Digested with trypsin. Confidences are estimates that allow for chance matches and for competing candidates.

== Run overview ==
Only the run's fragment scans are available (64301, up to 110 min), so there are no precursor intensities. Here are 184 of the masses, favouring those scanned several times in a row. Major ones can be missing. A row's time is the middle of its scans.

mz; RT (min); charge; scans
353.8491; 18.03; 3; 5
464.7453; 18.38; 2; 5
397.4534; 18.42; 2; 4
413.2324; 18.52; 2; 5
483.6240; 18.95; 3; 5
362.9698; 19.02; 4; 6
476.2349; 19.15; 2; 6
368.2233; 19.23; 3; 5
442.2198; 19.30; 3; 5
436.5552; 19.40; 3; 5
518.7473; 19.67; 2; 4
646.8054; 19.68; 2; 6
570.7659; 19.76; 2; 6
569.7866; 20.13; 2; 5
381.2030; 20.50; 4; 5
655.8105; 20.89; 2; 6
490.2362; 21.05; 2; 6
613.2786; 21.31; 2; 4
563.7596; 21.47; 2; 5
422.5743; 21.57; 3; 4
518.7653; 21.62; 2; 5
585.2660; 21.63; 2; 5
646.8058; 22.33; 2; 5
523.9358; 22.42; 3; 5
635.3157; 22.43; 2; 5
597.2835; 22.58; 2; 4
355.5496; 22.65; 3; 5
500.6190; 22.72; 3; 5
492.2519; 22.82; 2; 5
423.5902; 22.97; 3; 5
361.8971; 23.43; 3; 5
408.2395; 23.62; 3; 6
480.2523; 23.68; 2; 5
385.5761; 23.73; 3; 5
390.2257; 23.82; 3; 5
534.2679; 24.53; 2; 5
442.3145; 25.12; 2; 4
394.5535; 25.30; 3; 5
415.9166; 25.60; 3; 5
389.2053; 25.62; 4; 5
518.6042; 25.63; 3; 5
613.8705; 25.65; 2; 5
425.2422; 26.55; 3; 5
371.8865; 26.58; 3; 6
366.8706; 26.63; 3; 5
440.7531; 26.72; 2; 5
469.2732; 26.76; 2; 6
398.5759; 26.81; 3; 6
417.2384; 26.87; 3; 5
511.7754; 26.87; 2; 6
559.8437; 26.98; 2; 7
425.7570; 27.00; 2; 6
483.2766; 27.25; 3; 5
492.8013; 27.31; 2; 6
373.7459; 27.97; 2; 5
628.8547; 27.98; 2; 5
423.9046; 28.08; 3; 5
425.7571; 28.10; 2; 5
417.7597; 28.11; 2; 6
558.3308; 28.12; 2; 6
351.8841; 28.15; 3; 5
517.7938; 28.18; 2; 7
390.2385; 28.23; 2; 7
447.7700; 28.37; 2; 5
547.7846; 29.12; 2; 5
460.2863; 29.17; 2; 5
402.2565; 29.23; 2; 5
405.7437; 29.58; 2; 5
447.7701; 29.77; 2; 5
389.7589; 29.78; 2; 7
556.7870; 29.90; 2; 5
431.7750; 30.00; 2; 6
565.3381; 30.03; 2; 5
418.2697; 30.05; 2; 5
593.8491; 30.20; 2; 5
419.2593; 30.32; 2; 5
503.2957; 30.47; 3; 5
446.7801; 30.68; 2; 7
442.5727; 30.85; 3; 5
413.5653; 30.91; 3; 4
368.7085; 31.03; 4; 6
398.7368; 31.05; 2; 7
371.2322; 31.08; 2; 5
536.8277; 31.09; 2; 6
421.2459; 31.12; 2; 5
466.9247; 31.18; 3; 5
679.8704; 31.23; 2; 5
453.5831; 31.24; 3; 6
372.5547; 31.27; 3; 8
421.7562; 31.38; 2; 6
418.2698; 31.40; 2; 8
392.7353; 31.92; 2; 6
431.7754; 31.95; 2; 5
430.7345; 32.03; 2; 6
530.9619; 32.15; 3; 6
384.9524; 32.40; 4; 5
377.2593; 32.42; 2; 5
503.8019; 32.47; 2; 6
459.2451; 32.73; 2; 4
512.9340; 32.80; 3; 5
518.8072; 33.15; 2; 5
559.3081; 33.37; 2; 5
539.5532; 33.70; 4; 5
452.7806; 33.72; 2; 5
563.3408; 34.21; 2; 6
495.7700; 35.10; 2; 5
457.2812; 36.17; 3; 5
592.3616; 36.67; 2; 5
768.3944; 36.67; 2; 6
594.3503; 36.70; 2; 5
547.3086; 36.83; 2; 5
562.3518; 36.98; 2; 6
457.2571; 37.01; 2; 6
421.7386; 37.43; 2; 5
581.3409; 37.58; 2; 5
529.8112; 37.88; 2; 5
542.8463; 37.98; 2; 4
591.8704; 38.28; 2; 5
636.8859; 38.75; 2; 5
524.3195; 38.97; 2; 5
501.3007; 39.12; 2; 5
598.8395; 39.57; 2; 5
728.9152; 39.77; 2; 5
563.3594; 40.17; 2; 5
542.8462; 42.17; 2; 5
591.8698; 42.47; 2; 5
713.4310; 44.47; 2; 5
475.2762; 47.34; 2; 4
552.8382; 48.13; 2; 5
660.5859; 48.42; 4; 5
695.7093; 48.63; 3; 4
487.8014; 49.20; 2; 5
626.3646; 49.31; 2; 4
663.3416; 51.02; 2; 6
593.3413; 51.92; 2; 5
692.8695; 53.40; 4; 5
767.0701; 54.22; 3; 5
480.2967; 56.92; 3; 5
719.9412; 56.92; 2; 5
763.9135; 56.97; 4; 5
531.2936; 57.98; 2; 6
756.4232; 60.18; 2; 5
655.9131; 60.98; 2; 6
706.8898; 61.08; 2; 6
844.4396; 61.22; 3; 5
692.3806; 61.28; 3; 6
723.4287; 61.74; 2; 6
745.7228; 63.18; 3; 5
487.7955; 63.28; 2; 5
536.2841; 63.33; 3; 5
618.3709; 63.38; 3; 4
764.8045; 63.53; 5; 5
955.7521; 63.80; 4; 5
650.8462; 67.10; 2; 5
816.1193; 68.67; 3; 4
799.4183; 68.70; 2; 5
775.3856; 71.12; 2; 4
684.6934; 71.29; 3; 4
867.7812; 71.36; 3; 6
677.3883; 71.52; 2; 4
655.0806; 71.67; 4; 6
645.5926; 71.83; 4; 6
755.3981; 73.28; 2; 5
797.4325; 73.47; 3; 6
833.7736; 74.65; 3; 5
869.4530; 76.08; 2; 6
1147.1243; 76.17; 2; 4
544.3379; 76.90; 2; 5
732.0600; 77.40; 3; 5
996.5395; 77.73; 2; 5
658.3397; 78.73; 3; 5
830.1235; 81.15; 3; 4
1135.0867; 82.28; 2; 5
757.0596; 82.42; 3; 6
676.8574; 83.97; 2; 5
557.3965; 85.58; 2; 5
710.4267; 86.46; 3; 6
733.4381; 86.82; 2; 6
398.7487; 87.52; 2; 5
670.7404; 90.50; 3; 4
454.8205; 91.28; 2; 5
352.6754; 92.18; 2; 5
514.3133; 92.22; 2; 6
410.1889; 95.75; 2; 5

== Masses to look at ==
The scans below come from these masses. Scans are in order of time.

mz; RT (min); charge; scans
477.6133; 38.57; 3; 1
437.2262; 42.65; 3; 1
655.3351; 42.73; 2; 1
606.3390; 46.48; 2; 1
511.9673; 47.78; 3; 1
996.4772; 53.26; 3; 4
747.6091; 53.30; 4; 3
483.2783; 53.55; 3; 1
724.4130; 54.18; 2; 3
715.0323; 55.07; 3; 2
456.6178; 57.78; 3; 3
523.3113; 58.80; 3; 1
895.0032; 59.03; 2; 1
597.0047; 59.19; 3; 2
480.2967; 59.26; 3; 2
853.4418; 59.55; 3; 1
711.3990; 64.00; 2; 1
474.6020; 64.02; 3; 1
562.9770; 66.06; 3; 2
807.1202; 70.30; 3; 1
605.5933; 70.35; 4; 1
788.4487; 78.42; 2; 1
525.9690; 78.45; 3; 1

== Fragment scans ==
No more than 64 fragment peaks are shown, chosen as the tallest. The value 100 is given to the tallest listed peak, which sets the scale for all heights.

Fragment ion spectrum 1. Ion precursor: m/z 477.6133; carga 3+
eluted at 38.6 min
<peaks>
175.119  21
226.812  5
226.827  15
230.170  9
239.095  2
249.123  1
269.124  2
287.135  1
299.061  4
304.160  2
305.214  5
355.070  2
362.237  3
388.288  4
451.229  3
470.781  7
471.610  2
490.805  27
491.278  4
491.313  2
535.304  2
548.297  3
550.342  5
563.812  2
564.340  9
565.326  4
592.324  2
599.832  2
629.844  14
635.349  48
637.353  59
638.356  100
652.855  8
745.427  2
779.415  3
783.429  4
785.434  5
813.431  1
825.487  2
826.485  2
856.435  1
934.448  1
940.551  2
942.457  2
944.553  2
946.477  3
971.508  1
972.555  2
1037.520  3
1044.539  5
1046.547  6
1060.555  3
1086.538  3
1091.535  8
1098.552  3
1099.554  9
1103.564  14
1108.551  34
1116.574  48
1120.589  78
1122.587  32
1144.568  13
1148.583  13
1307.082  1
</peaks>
What each peak is:
- y1 +R, 175.12
- y2 +E, 304.16
- y3 +F, 451.23
- y5 +GK(+304.21), 940.55
- y5 2+, 470.78
- y6 2+ +E, 535.30
- b1 +(+304.21)-G, 362.24
- b2 +E, 491.28
- b3 +G, 548.30
- b4 2+ +K(+304.21), 490.81
- b5 2+ +F, 564.34
- y2-NH3, 287.14
- prec-H2O 3+, 471.61
- intact tag, 305.21
Ranked matches: {"(+304.21)-GEGK(+304.21)FER": "90%"}

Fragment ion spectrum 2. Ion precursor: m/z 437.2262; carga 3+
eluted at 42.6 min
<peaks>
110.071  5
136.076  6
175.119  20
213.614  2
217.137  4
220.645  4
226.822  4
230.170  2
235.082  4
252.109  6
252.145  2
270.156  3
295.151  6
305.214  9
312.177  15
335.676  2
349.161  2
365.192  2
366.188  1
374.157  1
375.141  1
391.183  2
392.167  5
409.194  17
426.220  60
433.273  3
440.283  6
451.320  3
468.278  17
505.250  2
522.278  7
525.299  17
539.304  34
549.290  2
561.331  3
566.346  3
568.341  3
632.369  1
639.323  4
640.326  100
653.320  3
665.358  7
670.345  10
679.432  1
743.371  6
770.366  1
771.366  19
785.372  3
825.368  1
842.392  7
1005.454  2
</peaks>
What each peak is:
- y1 +R, 175.12
- y2 +H, 312.18
- y3 +N, 426.22
- y3 2+, 213.61
- y4 +I, 539.30
- y4 2+, 270.16
- y5 +M, 670.35
- y5 2+, 335.68
- y6 +D, 785.37
- y7 +G, 842.39
- b1 +(+304.21)-Y, 468.28
- b2 +G, 525.30
- b3 +D, 640.33
- b4 +M, 771.37
- y2-NH3, 295.15
- y3-NH3, 409.19
- y4-NH3, 522.28
- y5-NH3, 653.32
- y7-NH3, 825.37
- a1, 440.28
- a4, 743.37
- internal-NH, 252.11
- internal-INH, 365.19
- immonium H, 110.07
- immonium Y, 136.08
- intact tag, 305.21
Ranked matches: {"(+304.21)-YGDMINHR": "99%"}

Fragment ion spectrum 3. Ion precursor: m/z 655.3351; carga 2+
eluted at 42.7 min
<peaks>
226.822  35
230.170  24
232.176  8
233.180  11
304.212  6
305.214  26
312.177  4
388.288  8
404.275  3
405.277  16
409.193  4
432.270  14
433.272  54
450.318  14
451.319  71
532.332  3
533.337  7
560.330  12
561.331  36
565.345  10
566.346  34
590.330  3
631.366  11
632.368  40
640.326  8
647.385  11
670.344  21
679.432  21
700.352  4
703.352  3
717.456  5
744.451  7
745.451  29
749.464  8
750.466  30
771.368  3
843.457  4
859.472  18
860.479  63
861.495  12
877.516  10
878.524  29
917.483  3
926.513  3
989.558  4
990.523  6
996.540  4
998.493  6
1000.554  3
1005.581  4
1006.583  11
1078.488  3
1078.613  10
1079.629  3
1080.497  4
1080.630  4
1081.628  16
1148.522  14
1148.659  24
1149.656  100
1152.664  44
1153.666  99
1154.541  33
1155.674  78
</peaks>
Same neutral mass as scan 2, in a different charge state and at about the same time. Recurring here: scan 2's b3, b4, y2 and y5.
What each peak is:
- y2 +HR, 312.18
- y5 +MIN, 670.34
- b3 +(+304.21)-YGD, 640.33
- b4 +M, 771.37
- b6 +IN, 998.49
- y3-NH3, 409.19
- intact tag, 305.21
Ranked matches: {"(+304.21)-YGDMINHR": "90%"}

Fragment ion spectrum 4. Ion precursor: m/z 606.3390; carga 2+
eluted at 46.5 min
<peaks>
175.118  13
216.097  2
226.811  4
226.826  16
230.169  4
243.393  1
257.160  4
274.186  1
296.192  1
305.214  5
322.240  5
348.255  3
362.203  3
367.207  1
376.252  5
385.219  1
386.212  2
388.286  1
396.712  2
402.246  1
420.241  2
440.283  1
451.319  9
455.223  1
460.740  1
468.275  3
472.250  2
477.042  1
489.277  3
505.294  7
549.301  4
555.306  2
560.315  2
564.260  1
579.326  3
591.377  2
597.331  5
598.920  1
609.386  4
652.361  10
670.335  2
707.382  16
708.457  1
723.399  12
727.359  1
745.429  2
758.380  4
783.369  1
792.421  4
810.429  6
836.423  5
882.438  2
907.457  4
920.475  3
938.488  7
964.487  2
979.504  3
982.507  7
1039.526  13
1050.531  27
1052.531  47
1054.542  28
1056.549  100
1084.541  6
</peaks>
What each peak is:
- y1 +R, 175.12
- y2 +V, 274.19
- y3 +Q, 402.25
- y4 +S, 489.28
- y5 +A, 560.32
- y6 +F, 707.38
- y7 +E, 836.42
- b1 +(+304.21)-A, 376.25
- b2 +E, 505.29
- b3 +F, 652.36
- b4 +A, 723.40
- b5 +S, 810.43
- b6 +Q, 938.49
- y2-NH3, 257.16
- y3-NH3, 385.22
- y4-NH3, 472.25
- b5-H2O, 792.42
- b6-H2O, 920.48
- a1, 348.26
- prec-H2O 2+, 597.33
- intact tag, 305.21
Ranked matches: {"(+304.21)-AEFASQVR": "99%"}

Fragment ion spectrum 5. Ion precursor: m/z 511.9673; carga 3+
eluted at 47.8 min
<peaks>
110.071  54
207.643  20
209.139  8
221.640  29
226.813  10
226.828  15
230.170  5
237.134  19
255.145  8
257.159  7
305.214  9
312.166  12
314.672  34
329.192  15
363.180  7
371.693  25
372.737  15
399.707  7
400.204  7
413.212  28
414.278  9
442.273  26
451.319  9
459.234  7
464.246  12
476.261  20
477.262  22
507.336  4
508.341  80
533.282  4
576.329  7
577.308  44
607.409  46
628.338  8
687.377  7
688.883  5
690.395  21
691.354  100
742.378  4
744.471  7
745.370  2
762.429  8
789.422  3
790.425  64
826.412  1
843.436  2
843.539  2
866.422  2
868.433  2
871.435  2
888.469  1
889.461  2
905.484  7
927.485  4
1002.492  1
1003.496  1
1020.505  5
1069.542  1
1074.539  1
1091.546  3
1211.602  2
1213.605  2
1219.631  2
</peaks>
What each peak is:
- y1 +K(+304.21), 451.32
- y2 +G, 508.34
- y3 +V, 607.41
- y4 +H, 744.47
- y4 2+, 372.74
- y5 +V, 843.54
- b2 +(+304.21)-GD, 477.26
- b3 +V, 576.33
- b4 +D, 691.35
- b5 +V, 790.43
- b6 +H, 927.49
- b6 2+, 464.25
- b8-H2O 2+, 533.28
- a5, 762.43
- internal-VH-CO, 209.14
- internal-VH, 237.13
- immonium H, 110.07
- intact tag, 305.21
Ranked matches: {"(+304.21)-GDVDVHVGK(+304.21)": "99%"}
Another precursor seems to contribute: (+304.21)-HADNTLTFGPR, 3+, precursor 511.61. Ions: y3 329.19, y4 476.26, y5 577.31, b3 628.34, y6 690.40, b4 742.38, y8 905.48, y9 1020.51, y10 1091.55

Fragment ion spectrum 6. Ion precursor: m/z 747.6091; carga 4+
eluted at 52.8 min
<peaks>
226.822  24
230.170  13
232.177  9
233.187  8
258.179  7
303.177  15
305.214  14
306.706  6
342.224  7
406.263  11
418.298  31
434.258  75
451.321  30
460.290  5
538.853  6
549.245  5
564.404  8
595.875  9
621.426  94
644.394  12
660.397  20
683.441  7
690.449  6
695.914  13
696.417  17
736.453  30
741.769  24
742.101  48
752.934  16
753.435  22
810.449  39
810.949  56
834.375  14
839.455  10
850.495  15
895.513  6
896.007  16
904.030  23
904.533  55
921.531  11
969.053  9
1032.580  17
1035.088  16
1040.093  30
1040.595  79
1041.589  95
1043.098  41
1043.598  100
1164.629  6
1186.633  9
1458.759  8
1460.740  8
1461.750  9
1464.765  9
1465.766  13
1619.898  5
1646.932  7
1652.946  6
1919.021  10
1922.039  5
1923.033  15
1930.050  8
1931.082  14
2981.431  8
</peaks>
What each peak is:
- y2 +QR, 303.18
- y4 +MD, 549.25
- y7 +GDI, 834.38
- b1 +(+304.21)-L, 418.30
- b4 +PPA, 683.44
- intact tag, 305.21
Ranked matches: {"(+304.21)-LPPASSSTTSGASNTSSTSQGDIMDQR": "60%"}

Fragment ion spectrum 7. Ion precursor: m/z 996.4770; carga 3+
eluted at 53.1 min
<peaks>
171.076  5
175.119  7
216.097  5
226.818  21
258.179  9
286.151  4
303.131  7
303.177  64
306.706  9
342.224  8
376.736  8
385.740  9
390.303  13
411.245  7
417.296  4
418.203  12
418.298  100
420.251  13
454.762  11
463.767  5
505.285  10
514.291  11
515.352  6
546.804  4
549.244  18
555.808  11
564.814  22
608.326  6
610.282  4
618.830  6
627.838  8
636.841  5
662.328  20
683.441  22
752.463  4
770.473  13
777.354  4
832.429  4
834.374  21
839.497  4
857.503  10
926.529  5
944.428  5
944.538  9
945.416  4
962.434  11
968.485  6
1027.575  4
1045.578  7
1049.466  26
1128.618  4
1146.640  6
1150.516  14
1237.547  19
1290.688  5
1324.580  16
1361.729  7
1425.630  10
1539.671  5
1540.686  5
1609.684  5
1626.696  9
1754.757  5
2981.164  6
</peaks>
What each peak is:
- y1 +R, 175.12
- y2 +Q, 303.18
- y3 +D, 418.20
- y4 +M, 549.24
- y5 +I, 662.33
- y6 +D, 777.35
- y7 +G, 834.37
- y8 +Q, 962.43
- y9 +S, 1049.47
- y10 +T, 1150.52
- y11 +S, 1237.55
- y12 +S, 1324.58
- y13 +T, 1425.63
- y14 +N, 1539.67
- y15 +S, 1626.70
- y17 +GA, 1754.76
- b1 +(+304.21)-L, 418.30
- b2 +P, 515.35
- b4 +PA, 683.44
- b5 +S, 770.47
- b6 +S, 857.50
- b7 +S, 944.54
- b8 +T, 1045.58
- b9 +T, 1146.64
- b11 +SG, 1290.69
- b12 +A, 1361.73
- y2-NH3, 286.15
- y8-H2O, 944.43
- y8-NH3, 945.42
- y15-NH3, 1609.68
- b5-H2O, 752.46
- b6-H2O, 839.50
- b7-H2O, 926.53
- b8-H2O, 1027.58
- b9-H2O, 1128.62
- a1, 390.30
- internal-NT, 216.10
- internal-SNT, 303.13
- y14 iso1, 1540.69
Ranked matches: {"(+304.21)-LPPASSSTTSGASNTSSTSQGDIMDQR": "99%"}

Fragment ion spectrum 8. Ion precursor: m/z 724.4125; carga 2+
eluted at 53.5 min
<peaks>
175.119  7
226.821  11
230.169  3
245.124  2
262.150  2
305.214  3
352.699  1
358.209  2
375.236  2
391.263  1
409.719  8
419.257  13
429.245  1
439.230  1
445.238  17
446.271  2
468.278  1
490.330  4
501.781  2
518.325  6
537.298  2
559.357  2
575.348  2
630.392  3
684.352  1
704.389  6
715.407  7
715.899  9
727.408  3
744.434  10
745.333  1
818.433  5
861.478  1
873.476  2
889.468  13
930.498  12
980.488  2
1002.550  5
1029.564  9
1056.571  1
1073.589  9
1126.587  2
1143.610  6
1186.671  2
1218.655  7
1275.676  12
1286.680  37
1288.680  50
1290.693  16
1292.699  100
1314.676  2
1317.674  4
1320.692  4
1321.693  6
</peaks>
What each peak is:
- y1 +R, 175.12
- y2 +S, 262.15
- y3 +I, 375.24
- y4 +A, 446.27
- y5 +L, 559.36
- y6 +A, 630.39
- y7 +N, 744.43
- y8 +E, 873.48
- y9 +G, 930.50
- y10 +V, 1029.56
- b1 +(+304.21)-N, 419.26
- b2 +V, 518.33
- b3 +G, 575.35
- b4 +E, 704.39
- b5 +N, 818.43
- b6 +A, 889.47
- b7 +L, 1002.55
- b8 +A, 1073.59
- b9 +I, 1186.67
- y2-NH3, 245.12
- y3-NH3, 358.21
- y4-NH3, 429.25
- y7-NH3, 727.41
- b8-NH3, 1056.57
- a1, 391.26
- a2, 490.33
- a6, 861.48
- prec-H2O 2+, 715.41
- prec-NH3 2+, 715.90
- intact tag, 305.21
Ranked matches: {"(+304.21)-NVGENALAISR": "99%"}

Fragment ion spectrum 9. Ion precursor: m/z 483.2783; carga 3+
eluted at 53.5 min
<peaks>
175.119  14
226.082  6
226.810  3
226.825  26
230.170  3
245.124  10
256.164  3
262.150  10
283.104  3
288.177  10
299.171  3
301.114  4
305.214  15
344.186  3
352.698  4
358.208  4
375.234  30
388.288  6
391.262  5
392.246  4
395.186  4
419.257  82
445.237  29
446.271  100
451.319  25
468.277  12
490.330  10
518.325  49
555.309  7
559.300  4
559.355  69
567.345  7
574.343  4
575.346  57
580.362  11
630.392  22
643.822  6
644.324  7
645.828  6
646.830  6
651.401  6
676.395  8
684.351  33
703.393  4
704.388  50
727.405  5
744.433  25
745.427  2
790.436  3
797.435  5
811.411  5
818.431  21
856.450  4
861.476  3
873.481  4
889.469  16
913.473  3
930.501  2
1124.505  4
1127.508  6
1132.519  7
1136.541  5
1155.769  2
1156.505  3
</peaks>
The same neutral mass as scan 8, in a different charge state and at about the same time. Shared peaks include scan 8's y2, y3, y4, y5, y6, y7, y8 and y9.
What each peak is:
- y1 +R, 175.12
- y2 +S, 262.15
- y3 +I, 375.23
- y4 +A, 446.27
- y5 +L, 559.36
- y6 +A, 630.39
- y7 +N, 744.43
- y8 +E, 873.48
- y9 +G, 930.50
- b1 +(+304.21)-N, 419.26
- b2 +V, 518.33
- b3 +G, 575.35
- b4 +E, 704.39
- b5 +N, 818.43
- b6 +A, 889.47
- y2-NH3, 245.12
- y3-NH3, 358.21
- y7-NH3, 727.41
- y8-NH3, 856.45
- y9-NH3, 913.47
- a1, 391.26
- a2, 490.33
- a4, 676.40
- a5, 790.44
- a6, 861.48
- internal-ALA, 256.16
- internal-GEN-H2O, 283.10
- internal-NAL, 299.17
- internal-GEN, 301.11
- intact tag, 305.21
Ranked matches: {"(+304.21)-NVGENALAISR": "99%"}

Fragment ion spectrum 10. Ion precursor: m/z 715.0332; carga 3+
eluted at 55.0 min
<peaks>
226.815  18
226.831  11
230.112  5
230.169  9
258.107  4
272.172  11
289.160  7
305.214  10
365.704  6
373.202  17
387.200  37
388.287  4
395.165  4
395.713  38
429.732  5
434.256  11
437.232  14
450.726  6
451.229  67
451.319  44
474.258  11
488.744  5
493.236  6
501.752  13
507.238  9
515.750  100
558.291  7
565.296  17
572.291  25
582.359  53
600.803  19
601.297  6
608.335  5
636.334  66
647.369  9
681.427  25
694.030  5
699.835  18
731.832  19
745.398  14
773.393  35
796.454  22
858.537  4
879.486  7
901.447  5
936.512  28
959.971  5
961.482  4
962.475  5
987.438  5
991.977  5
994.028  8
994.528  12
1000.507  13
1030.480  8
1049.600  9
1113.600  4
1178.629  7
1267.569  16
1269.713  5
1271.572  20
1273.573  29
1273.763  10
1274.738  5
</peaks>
What each peak is:
- y1 +K(+304.21), 451.32
- y2 +M, 582.36
- y3 +V, 681.43
- y4 +D, 796.45
- y6 +GM(+15.99), 1000.51
- y7 +L, 1113.60
- b1 +(+304.21)-E, 434.26
- b2 +M, 565.30
- b3 +A, 636.33
- b4 +H, 773.39
- b4 2+, 387.20
- b5 +Q, 901.45
- b5 2+, 451.23
- b6 2+ +E, 515.75
- b7 2+ +L, 572.29
- b8 2+ +G, 600.80
- b10 2+ +M(+15.99)D, 731.83
- y5-CH4SO, 879.49
- y6-CH4SO, 936.51
- y7-CH4SO, 1049.60
- b6-NH3 2+, 507.24
- a3, 608.34
- a4, 745.40
- internal-QE-CO, 230.11
- internal-QE, 258.11
- internal-HQE, 395.17
- intact tag, 305.21
Ranked matches: {"(+304.21)-EMAHQELGM(+15.99)DVMK(+304.21)": "99%"}

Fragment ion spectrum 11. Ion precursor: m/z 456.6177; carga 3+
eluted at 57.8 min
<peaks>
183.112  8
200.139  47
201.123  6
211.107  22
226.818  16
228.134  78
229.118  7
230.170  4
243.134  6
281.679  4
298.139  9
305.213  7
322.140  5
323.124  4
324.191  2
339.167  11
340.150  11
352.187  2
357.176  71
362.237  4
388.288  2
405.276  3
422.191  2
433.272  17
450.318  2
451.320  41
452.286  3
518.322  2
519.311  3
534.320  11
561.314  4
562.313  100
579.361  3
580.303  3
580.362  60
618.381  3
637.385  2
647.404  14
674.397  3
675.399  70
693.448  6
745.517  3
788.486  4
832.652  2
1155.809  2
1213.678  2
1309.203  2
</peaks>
What each peak is:
- y1 +K(+304.21), 451.32
- y2 +E, 580.36
- y3 +I, 693.45
- b1 +(+304.21)-G, 362.24
- b2 +A, 433.27
- b3 +E, 562.31
- b4 +L, 675.40
- b5 +I, 788.49
- y2-H2O 2+, 281.68
- a2, 405.28
- a3, 534.32
- a4, 647.40
- internal-EL, 243.13
- intact tag, 305.21
Ranked matches: {"(+304.21)-GAELIEK(+304.21)": "90%"}

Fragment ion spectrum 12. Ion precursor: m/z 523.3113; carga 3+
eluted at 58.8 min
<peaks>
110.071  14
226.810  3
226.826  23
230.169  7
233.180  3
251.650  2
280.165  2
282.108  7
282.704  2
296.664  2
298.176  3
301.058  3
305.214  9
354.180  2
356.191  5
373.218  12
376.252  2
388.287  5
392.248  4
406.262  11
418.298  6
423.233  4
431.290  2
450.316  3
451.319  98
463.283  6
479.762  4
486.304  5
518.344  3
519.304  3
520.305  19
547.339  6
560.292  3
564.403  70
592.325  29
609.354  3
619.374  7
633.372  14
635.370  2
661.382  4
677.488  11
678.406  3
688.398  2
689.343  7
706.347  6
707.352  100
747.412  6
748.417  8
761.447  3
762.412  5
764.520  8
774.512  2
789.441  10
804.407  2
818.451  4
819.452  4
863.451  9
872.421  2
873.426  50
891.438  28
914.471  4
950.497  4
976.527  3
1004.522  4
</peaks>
What each peak is:
- y1 +K(+304.21), 451.32
- y2 +L, 564.40
- y2 2+, 282.70
- y3 +L, 677.49
- y4 +S, 764.52
- y5 2+ +P, 431.29
- b1 +(+304.21)-T, 406.26
- b2 +G, 463.28
- b3 +E, 592.33
- b4 +D, 707.35
- b5 +P, 804.41
- b6 +S, 891.44
- b7 +L, 1004.52
- b4-H2O, 689.34
- b6-H2O, 873.43
- a7, 976.53
- internal-PSL-H2O, 280.17
- internal-PSL, 298.18
- intact tag, 305.21
Ranked matches: {"(+304.21)-TGEDPSLLK(+304.21)": "99%"}
Another precursor seems to contribute: (+304.21)-SQVSTEFIPTR, 3+, precursor 523.62. Ions: y3 373.22, y4 486.30, b2 520.31, b3 619.37, y5 633.37, y6 762.41, y8 950.50

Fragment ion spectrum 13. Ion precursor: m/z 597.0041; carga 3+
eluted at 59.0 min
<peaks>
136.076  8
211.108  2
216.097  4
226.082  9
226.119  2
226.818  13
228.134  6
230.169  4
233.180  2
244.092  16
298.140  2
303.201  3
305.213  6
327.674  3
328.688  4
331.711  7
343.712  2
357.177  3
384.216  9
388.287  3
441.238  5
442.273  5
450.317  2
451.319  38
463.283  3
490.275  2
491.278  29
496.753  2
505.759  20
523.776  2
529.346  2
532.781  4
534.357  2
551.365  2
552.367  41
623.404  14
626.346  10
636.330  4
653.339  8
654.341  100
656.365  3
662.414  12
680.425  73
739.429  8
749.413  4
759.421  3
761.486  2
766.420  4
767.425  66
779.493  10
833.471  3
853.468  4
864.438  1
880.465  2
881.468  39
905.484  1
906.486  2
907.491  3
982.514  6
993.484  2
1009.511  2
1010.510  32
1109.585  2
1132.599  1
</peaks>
What each peak is:
- y1 +K(+304.21), 451.32
- y2 +T, 552.37
- y3 +A, 623.40
- y4 +G, 680.43
- y5 +V, 779.49
- b2 +(+304.21)-GE, 491.28
- b3 +Y, 654.34
- b4 +L, 767.43
- b5 +N, 881.47
- b6 +E, 1010.51
- b7 +V, 1109.59
- y2-H2O, 534.36
- y3-H2O 2+, 303.20
- y4-H2O, 662.41
- y4-H2O 2+, 331.71
- y5-H2O, 761.49
- b3-H2O, 636.33
- b4-H2O, 749.41
- b5-NH3, 864.44
- b6-NH3, 993.48
- a2, 463.28
- a3, 626.35
- a4, 739.43
- a5, 853.47
- a6, 982.51
- internal-NE-CO, 216.10
- internal-NE-H2O, 226.08
- internal-LN, 228.13
- internal-NE, 244.09
- internal-LNE, 357.18
- immonium Y, 136.08
- intact tag, 305.21
Ranked matches: {"(+304.21)-GEYLNEVGATK(+304.21)": "99%"}

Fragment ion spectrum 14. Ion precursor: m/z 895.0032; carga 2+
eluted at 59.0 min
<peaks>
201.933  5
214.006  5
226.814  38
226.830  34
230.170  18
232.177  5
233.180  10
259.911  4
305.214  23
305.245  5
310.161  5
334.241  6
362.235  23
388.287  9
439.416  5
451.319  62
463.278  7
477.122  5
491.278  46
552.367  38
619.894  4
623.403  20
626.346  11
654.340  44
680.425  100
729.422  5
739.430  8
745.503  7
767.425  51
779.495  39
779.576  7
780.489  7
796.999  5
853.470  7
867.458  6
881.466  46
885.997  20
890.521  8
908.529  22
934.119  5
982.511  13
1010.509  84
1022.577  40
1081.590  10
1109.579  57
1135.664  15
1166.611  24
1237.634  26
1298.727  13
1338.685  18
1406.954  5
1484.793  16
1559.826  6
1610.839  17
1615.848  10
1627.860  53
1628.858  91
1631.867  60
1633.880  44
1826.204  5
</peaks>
The same neutral mass as scan 13, in a different charge state and at about the same time. Shared peaks include that scan's b5, b6, b7, y1, y2, y3, y4 and y5.
What each peak is:
- y1 +K(+304.21), 451.32
- y2 +T, 552.37
- y3 +A, 623.40
- y4 +G, 680.43
- y5 +V, 779.50
- y6 +E, 908.53
- y7 +N, 1022.58
- y8 +L, 1135.66
- y9 +Y, 1298.73
- b1 +(+304.21)-G, 362.24
- b2 +E, 491.28
- b3 +Y, 654.34
- b4 +L, 767.43
- b5 +N, 881.47
- b6 +E, 1010.51
- b7 +V, 1109.58
- b9 +GA, 1237.63
- b10 +T, 1338.69
- y6-H2O, 890.52
- a1, 334.24
- a2, 463.28
- a3, 626.35
- a4, 739.43
- a5, 853.47
- a6, 982.51
- a7, 1081.59
- prec-H2O 2+, 886.00
- intact tag, 305.21
Ranked matches: {"(+304.21)-GEYLNEVGATK(+304.21)": "99%"}

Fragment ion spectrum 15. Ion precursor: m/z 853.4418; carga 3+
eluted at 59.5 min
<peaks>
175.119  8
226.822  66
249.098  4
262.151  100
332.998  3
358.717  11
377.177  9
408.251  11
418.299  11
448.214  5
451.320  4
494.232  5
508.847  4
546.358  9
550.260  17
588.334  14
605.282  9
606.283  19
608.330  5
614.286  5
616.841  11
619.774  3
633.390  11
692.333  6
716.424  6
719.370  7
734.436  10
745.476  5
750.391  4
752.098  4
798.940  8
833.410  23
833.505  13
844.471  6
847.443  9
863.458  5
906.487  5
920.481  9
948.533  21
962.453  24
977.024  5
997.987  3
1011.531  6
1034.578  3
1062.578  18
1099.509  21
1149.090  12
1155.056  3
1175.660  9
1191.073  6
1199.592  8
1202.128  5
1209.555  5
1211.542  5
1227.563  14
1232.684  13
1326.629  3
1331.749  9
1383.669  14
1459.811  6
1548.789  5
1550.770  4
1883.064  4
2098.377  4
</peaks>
What each peak is:
- y1 +R, 175.12
- y2 +S, 262.15
- y3 +N(+0.98), 377.18
- y4 +A, 448.21
- y6 +SA, 606.28
- y7 +I, 719.37
- y8 +N, 833.41
- y9 +E, 962.45
- y10 +H, 1099.51
- y10 2+, 550.26
- y11 +Q, 1227.56
- y11 2+, 614.29
- y12 +V, 1326.63
- y13 +G, 1383.67
- y13 2+, 692.33
- b1 +(+304.21)-L, 418.30
- b2 +Q, 546.36
- b3 +S, 633.39
- b4 +T, 734.44
- b5 +V, 833.51
- b6 +D, 948.53
- b7 +N, 1062.58
- b8 +L, 1175.66
- b9 +G, 1232.68
- b10 +V, 1331.75
- b11 +Q, 1459.81
- b12 2+ +H, 798.94
- b13 2+ +E, 863.46
- b14 2+ +N, 920.48
- b15 2+ +I, 977.02
- b19 2+, 1149.09
- y11-H2O, 1209.56
- y11-H2O 2+, 605.28
- y19-H2O 2+, 997.99
- b4-H2O, 716.42
- b16-H2O 2+, 1011.53
- a7, 1034.58
- prec-H2O 3+, 847.44
- internal-VQHE, 494.23
Ranked matches: {"(+304.21)-LQSTVDNLGVQHENISAAN(+0.98)SR": "99%"}

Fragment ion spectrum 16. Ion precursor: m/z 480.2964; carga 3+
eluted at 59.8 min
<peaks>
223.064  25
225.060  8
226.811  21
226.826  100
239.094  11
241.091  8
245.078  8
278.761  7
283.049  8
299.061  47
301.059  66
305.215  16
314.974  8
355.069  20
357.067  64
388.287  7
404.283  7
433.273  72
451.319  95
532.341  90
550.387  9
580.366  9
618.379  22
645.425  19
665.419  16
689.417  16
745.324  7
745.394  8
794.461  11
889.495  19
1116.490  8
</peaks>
What each peak is:
- y1 +K(+304.21), 451.32
- y2 +V, 550.39
- y3 +D, 665.42
- y4 +E, 794.46
- b1 +(+304.21)-Q, 433.27
- b2 +V, 532.34
- b3 +L, 645.43
- b5 +ED, 889.50
- intact tag, 305.22
Ranked matches: {"(+304.21)-QVLEDVK(+304.21)": "99%"}

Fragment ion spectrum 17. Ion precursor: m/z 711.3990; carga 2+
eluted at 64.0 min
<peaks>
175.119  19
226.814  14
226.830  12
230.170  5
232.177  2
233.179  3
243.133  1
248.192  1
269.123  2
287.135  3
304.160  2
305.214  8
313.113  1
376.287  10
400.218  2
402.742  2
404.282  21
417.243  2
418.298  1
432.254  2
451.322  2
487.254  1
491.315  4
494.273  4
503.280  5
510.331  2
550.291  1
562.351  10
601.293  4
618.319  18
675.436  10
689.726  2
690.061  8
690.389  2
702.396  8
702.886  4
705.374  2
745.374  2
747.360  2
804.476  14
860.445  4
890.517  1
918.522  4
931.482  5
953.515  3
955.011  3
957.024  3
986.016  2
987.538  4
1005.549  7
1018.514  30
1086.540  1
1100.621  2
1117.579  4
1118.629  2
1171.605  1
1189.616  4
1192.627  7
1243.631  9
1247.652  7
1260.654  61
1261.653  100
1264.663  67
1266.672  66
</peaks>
What each peak is:
- y1 +R, 175.12
- y2 +E, 304.16
- y3 +L, 417.24
- y5 +NS, 618.32
- y6 +E, 747.36
- y7 +L, 860.45
- y8 +A, 931.48
- y9 +S, 1018.51
- b1 +(+304.21)-V, 404.28
- b2 +S, 491.32
- b3 +A, 562.35
- b4 +L, 675.44
- b5 +E, 804.48
- b6 +N, 918.52
- b7 +S, 1005.55
- b8 +L, 1118.63
- y2-NH3, 287.14
- y3-NH3, 400.22
- y4-NH3, 487.25
- y5-NH3, 601.29
- b7-H2O, 987.54
- b8-H2O, 1100.62
- a1, 376.29
- prec-H2O 2+, 702.40
- prec-NH3 2+, 702.89
- intact tag, 305.21
Ranked matches: {"(+304.21)-VSALENSLER": "99%"}

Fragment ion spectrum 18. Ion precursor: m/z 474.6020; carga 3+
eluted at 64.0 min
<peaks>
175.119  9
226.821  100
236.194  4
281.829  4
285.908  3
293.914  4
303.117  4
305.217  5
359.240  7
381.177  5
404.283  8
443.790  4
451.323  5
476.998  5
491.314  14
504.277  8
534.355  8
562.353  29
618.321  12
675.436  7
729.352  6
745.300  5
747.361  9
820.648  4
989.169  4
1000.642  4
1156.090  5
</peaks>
Same neutral mass as scan 17, in a different charge state and at about the same time. Shared peaks include that scan's b1, b2, b3, b4, y1, y5 and y6.
What each peak is:
- y1 +R, 175.12
- y4 +SLE, 504.28
- y5 +N, 618.32
- y6 +E, 747.36
- b1 +(+304.21)-V, 404.28
- b2 +S, 491.31
- b3 +A, 562.35
- b4 +L, 675.44
- y6-H2O, 729.35
- a3, 534.36
- intact tag, 305.22
Ranked matches: {"(+304.21)-VSALENSLER": "99%"}

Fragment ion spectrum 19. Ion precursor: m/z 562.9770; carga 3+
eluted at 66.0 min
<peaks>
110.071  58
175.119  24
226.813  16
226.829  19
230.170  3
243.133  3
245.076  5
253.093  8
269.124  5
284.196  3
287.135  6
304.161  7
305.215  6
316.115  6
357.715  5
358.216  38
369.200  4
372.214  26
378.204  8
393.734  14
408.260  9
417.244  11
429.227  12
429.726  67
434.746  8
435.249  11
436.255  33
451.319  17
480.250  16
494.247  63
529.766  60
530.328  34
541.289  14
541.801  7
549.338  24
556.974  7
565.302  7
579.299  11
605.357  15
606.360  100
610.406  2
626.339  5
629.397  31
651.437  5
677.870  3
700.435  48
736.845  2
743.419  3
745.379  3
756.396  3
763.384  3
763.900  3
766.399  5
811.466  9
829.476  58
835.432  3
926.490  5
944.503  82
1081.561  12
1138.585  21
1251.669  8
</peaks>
What each peak is:
- y1 +R, 175.12
- y2 +E, 304.16
- y3 +L, 417.24
- y4 +L, 530.33
- y5 +V, 629.40
- y6 +A, 700.44
- y7 +E, 829.48
- y8 +D, 944.50
- y9 +H, 1081.56
- y9 2+, 541.29
- y10 +G, 1138.59
- y11 +L, 1251.67
- y11 2+, 626.34
- b1 +(+304.21)-M, 436.26
- b2 +L, 549.34
- b3 +G, 606.36
- b4 +H, 743.42
- b4 2+, 372.21
- b5 2+ +D, 429.73
- b6 2+ +E, 494.25
- b7 2+ +A, 529.77
- b8 2+ +V, 579.30
- y2-NH3, 287.14
- y7-H2O, 811.47
- y8-H2O, 926.49
- a1, 408.26
- prec-H2O 3+, 556.97
- internal-LE, 243.13
- internal-DE, 245.08
- internal-HD, 253.09
- internal-AVL, 284.20
- internal-DEA, 316.12
- immonium H, 110.07
- intact tag, 305.22
Ranked matches: {"(+304.21)-MLGHDEAVLLER": "99%"}

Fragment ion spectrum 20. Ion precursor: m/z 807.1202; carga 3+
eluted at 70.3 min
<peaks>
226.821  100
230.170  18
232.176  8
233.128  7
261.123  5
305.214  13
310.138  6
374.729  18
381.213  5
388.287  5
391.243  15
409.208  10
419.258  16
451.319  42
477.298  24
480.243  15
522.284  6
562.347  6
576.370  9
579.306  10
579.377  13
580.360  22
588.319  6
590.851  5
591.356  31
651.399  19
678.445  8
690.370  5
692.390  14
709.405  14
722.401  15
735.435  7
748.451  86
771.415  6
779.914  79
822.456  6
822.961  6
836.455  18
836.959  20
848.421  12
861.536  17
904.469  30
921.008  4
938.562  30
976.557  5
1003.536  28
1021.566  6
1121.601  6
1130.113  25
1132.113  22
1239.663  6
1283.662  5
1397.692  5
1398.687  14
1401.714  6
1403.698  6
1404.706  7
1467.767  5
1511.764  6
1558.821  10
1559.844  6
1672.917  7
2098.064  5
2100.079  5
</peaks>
What each peak is:
- y1 +K(+304.21), 451.32
- y2 +E, 580.36
- y3 +A, 651.40
- y4 +P, 748.45
- y4 2+, 374.73
- y5 +L, 861.54
- y6 +D, 976.56
- b3 2+ +(+304.21)-TK(+304.21)D, 477.30
- b5 2+ +LD, 591.36
- b7 2+ +FD, 722.40
- b8 +D, 1558.82
- b8 2+, 779.91
- b9 2+ +L, 836.46
- y2-H2O, 562.35
- intact tag, 305.21
- b9 2+ iso1, 836.96
Ranked matches: {"(+304.21)-TK(+304.21)DLDFDDLPAEK(+304.21)": "99%"}
Another precursor seems to contribute: (+304.21)-NPSSVDVPPDVAPYVQK(+304.21), 3+, precursor 807.45. Ions: y2 579.38, y3 678.45, b4 690.37, b6 904.47, y5 938.56, b7 1003.54

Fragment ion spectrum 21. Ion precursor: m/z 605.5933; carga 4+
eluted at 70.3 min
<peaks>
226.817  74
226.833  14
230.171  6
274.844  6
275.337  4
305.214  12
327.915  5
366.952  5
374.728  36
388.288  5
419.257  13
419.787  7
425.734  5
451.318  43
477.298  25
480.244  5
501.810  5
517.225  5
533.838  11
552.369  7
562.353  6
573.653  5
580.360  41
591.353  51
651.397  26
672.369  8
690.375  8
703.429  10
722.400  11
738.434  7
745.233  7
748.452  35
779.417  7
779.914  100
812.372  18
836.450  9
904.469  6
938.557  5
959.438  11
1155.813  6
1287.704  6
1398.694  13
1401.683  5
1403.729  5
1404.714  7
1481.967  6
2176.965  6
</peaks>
The same neutral mass as scan 20, in a different charge state and at about the same time. Shared peaks include that scan's b7 2+, b8 2+, b9 2+, y1, y2, y3, y4 and y4 2+.
What each peak is:
- y1 +K(+304.21), 451.32
- y2 +E, 580.36
- y3 +A, 651.40
- y4 +P, 748.45
- y4 2+, 374.73
- b2 2+ +(+304.21)-TK(+304.21), 419.79
- b3 2+ +D, 477.30
- b4 2+ +L, 533.84
- b5 2+ +D, 591.35
- b7 2+ +FD, 722.40
- b8 2+ +D, 779.91
- b9 2+ +L, 836.45
- y2-H2O, 562.35
- intact tag, 305.21
Ranked matches: {"(+304.21)-TK(+304.21)DLDFDDLPAEK(+304.21)": "99%"}

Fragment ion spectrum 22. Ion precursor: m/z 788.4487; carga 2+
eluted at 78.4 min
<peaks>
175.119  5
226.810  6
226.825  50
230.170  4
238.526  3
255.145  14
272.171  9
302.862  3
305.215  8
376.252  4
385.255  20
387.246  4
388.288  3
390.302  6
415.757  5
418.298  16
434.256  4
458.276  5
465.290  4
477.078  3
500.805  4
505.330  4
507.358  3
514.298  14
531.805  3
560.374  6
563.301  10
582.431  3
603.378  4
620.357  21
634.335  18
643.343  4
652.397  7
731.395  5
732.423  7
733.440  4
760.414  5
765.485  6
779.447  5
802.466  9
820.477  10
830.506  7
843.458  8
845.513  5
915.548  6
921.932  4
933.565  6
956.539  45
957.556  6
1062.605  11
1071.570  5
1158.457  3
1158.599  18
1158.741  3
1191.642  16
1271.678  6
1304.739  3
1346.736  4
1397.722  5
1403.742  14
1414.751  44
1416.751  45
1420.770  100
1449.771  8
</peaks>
What each peak is:
- y1 +R, 175.12
- y2 +P, 272.17
- y3 +L, 385.26
- y4 +E, 514.30
- y5 +E, 643.34
- y7 +SL, 843.46
- y8 +I, 956.54
- y9 +D, 1071.57
- y10 +S, 1158.60
- b1 +(+304.21)-L, 418.30
- b2 +S, 505.33
- b3 +D, 620.36
- b4 +I, 733.44
- b5 +S, 820.48
- b6 +L, 933.57
- b7 +E, 1062.61
- b8 +E, 1191.64
- b9 +L, 1304.74
- y2-NH3, 255.15
- b5-H2O, 802.47
- b6-H2O, 915.55
- a1, 390.30
- prec-H2O 2+, 779.45
- intact tag, 305.22
Ranked matches: {"(+304.21)-LSDISLEELPR": "99%"}

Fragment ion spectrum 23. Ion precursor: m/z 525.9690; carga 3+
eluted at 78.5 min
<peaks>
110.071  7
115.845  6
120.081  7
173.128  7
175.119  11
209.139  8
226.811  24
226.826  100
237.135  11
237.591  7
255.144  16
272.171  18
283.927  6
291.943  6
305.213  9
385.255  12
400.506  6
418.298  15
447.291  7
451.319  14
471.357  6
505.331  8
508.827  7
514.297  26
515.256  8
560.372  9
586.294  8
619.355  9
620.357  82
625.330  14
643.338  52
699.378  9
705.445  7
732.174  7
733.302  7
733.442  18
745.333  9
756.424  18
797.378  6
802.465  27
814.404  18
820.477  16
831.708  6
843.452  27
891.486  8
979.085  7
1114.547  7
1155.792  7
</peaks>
Same neutral mass as scan 22, at another charge and at about the same time. The peaks in common include that scan's b4, b5, y1, y2, y3, y4, y5 and y7.
What each peak is:
- y1 +R, 175.12
- y2 +P, 272.17
- y3 +L, 385.26
- y4 +E, 514.30
- y5 +E, 643.34
- y6 +L, 756.42
- y7 +S, 843.45
- b1 +(+304.21)-L, 418.30
- b2 +S, 505.33
- b3 +D, 620.36
- b4 +I, 733.44
- b5 +S, 820.48
- y2-NH3, 255.14
- y5-H2O, 625.33
- b5-H2O, 802.47
- a4, 705.45
- intact tag, 305.21
Ranked matches: {"(+304.21)-LSDISLEELPR": "99%"}

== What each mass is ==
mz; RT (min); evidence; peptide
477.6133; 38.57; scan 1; (+304.21)-GEGK(+304.21)FER
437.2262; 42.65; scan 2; (+304.21)-YGDMINHR
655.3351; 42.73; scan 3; (+304.21)-YGDMINHR
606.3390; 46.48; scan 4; (+304.21)-AEFASQVR
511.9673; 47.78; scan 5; (+304.21)-GDVDVHVGK(+304.21)
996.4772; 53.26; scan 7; (+304.21)-LPPASSSTTSGASNTSSTSQGDIMDQR
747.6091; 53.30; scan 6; (+304.21)-LPPASSSTTSGASNTSSTSQGDIMDQR (uncertain)
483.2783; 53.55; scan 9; (+304.21)-NVGENALAISR
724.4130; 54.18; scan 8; (+304.21)-NVGENALAISR
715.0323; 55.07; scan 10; (+304.21)-EMAHQELGM(+15.99)DVMK(+304.21)
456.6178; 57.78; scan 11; (+304.21)-GAELIEK(+304.21)
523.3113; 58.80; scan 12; (+304.21)-TGEDPSLLK(+304.21)
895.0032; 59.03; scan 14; (+304.21)-GEYLNEVGATK(+304.21)
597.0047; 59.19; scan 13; (+304.21)-GEYLNEVGATK(+304.21)
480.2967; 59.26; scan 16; (+304.21)-QVLEDVK(+304.21)
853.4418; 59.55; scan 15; (+304.21)-LQSTVDNLGVQHENISAAN(+0.98)SR
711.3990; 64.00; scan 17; (+304.21)-VSALENSLER
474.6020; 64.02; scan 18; (+304.21)-VSALENSLER
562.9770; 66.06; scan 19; (+304.21)-MLGHDEAVLLER
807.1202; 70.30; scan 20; (+304.21)-TK(+304.21)DLDFDDLPAEK(+304.21)
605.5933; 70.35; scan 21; (+304.21)-TK(+304.21)DLDFDDLPAEK(+304.21)
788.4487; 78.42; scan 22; (+304.21)-LSDISLEELPR
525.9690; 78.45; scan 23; (+304.21)-LSDISLEELPR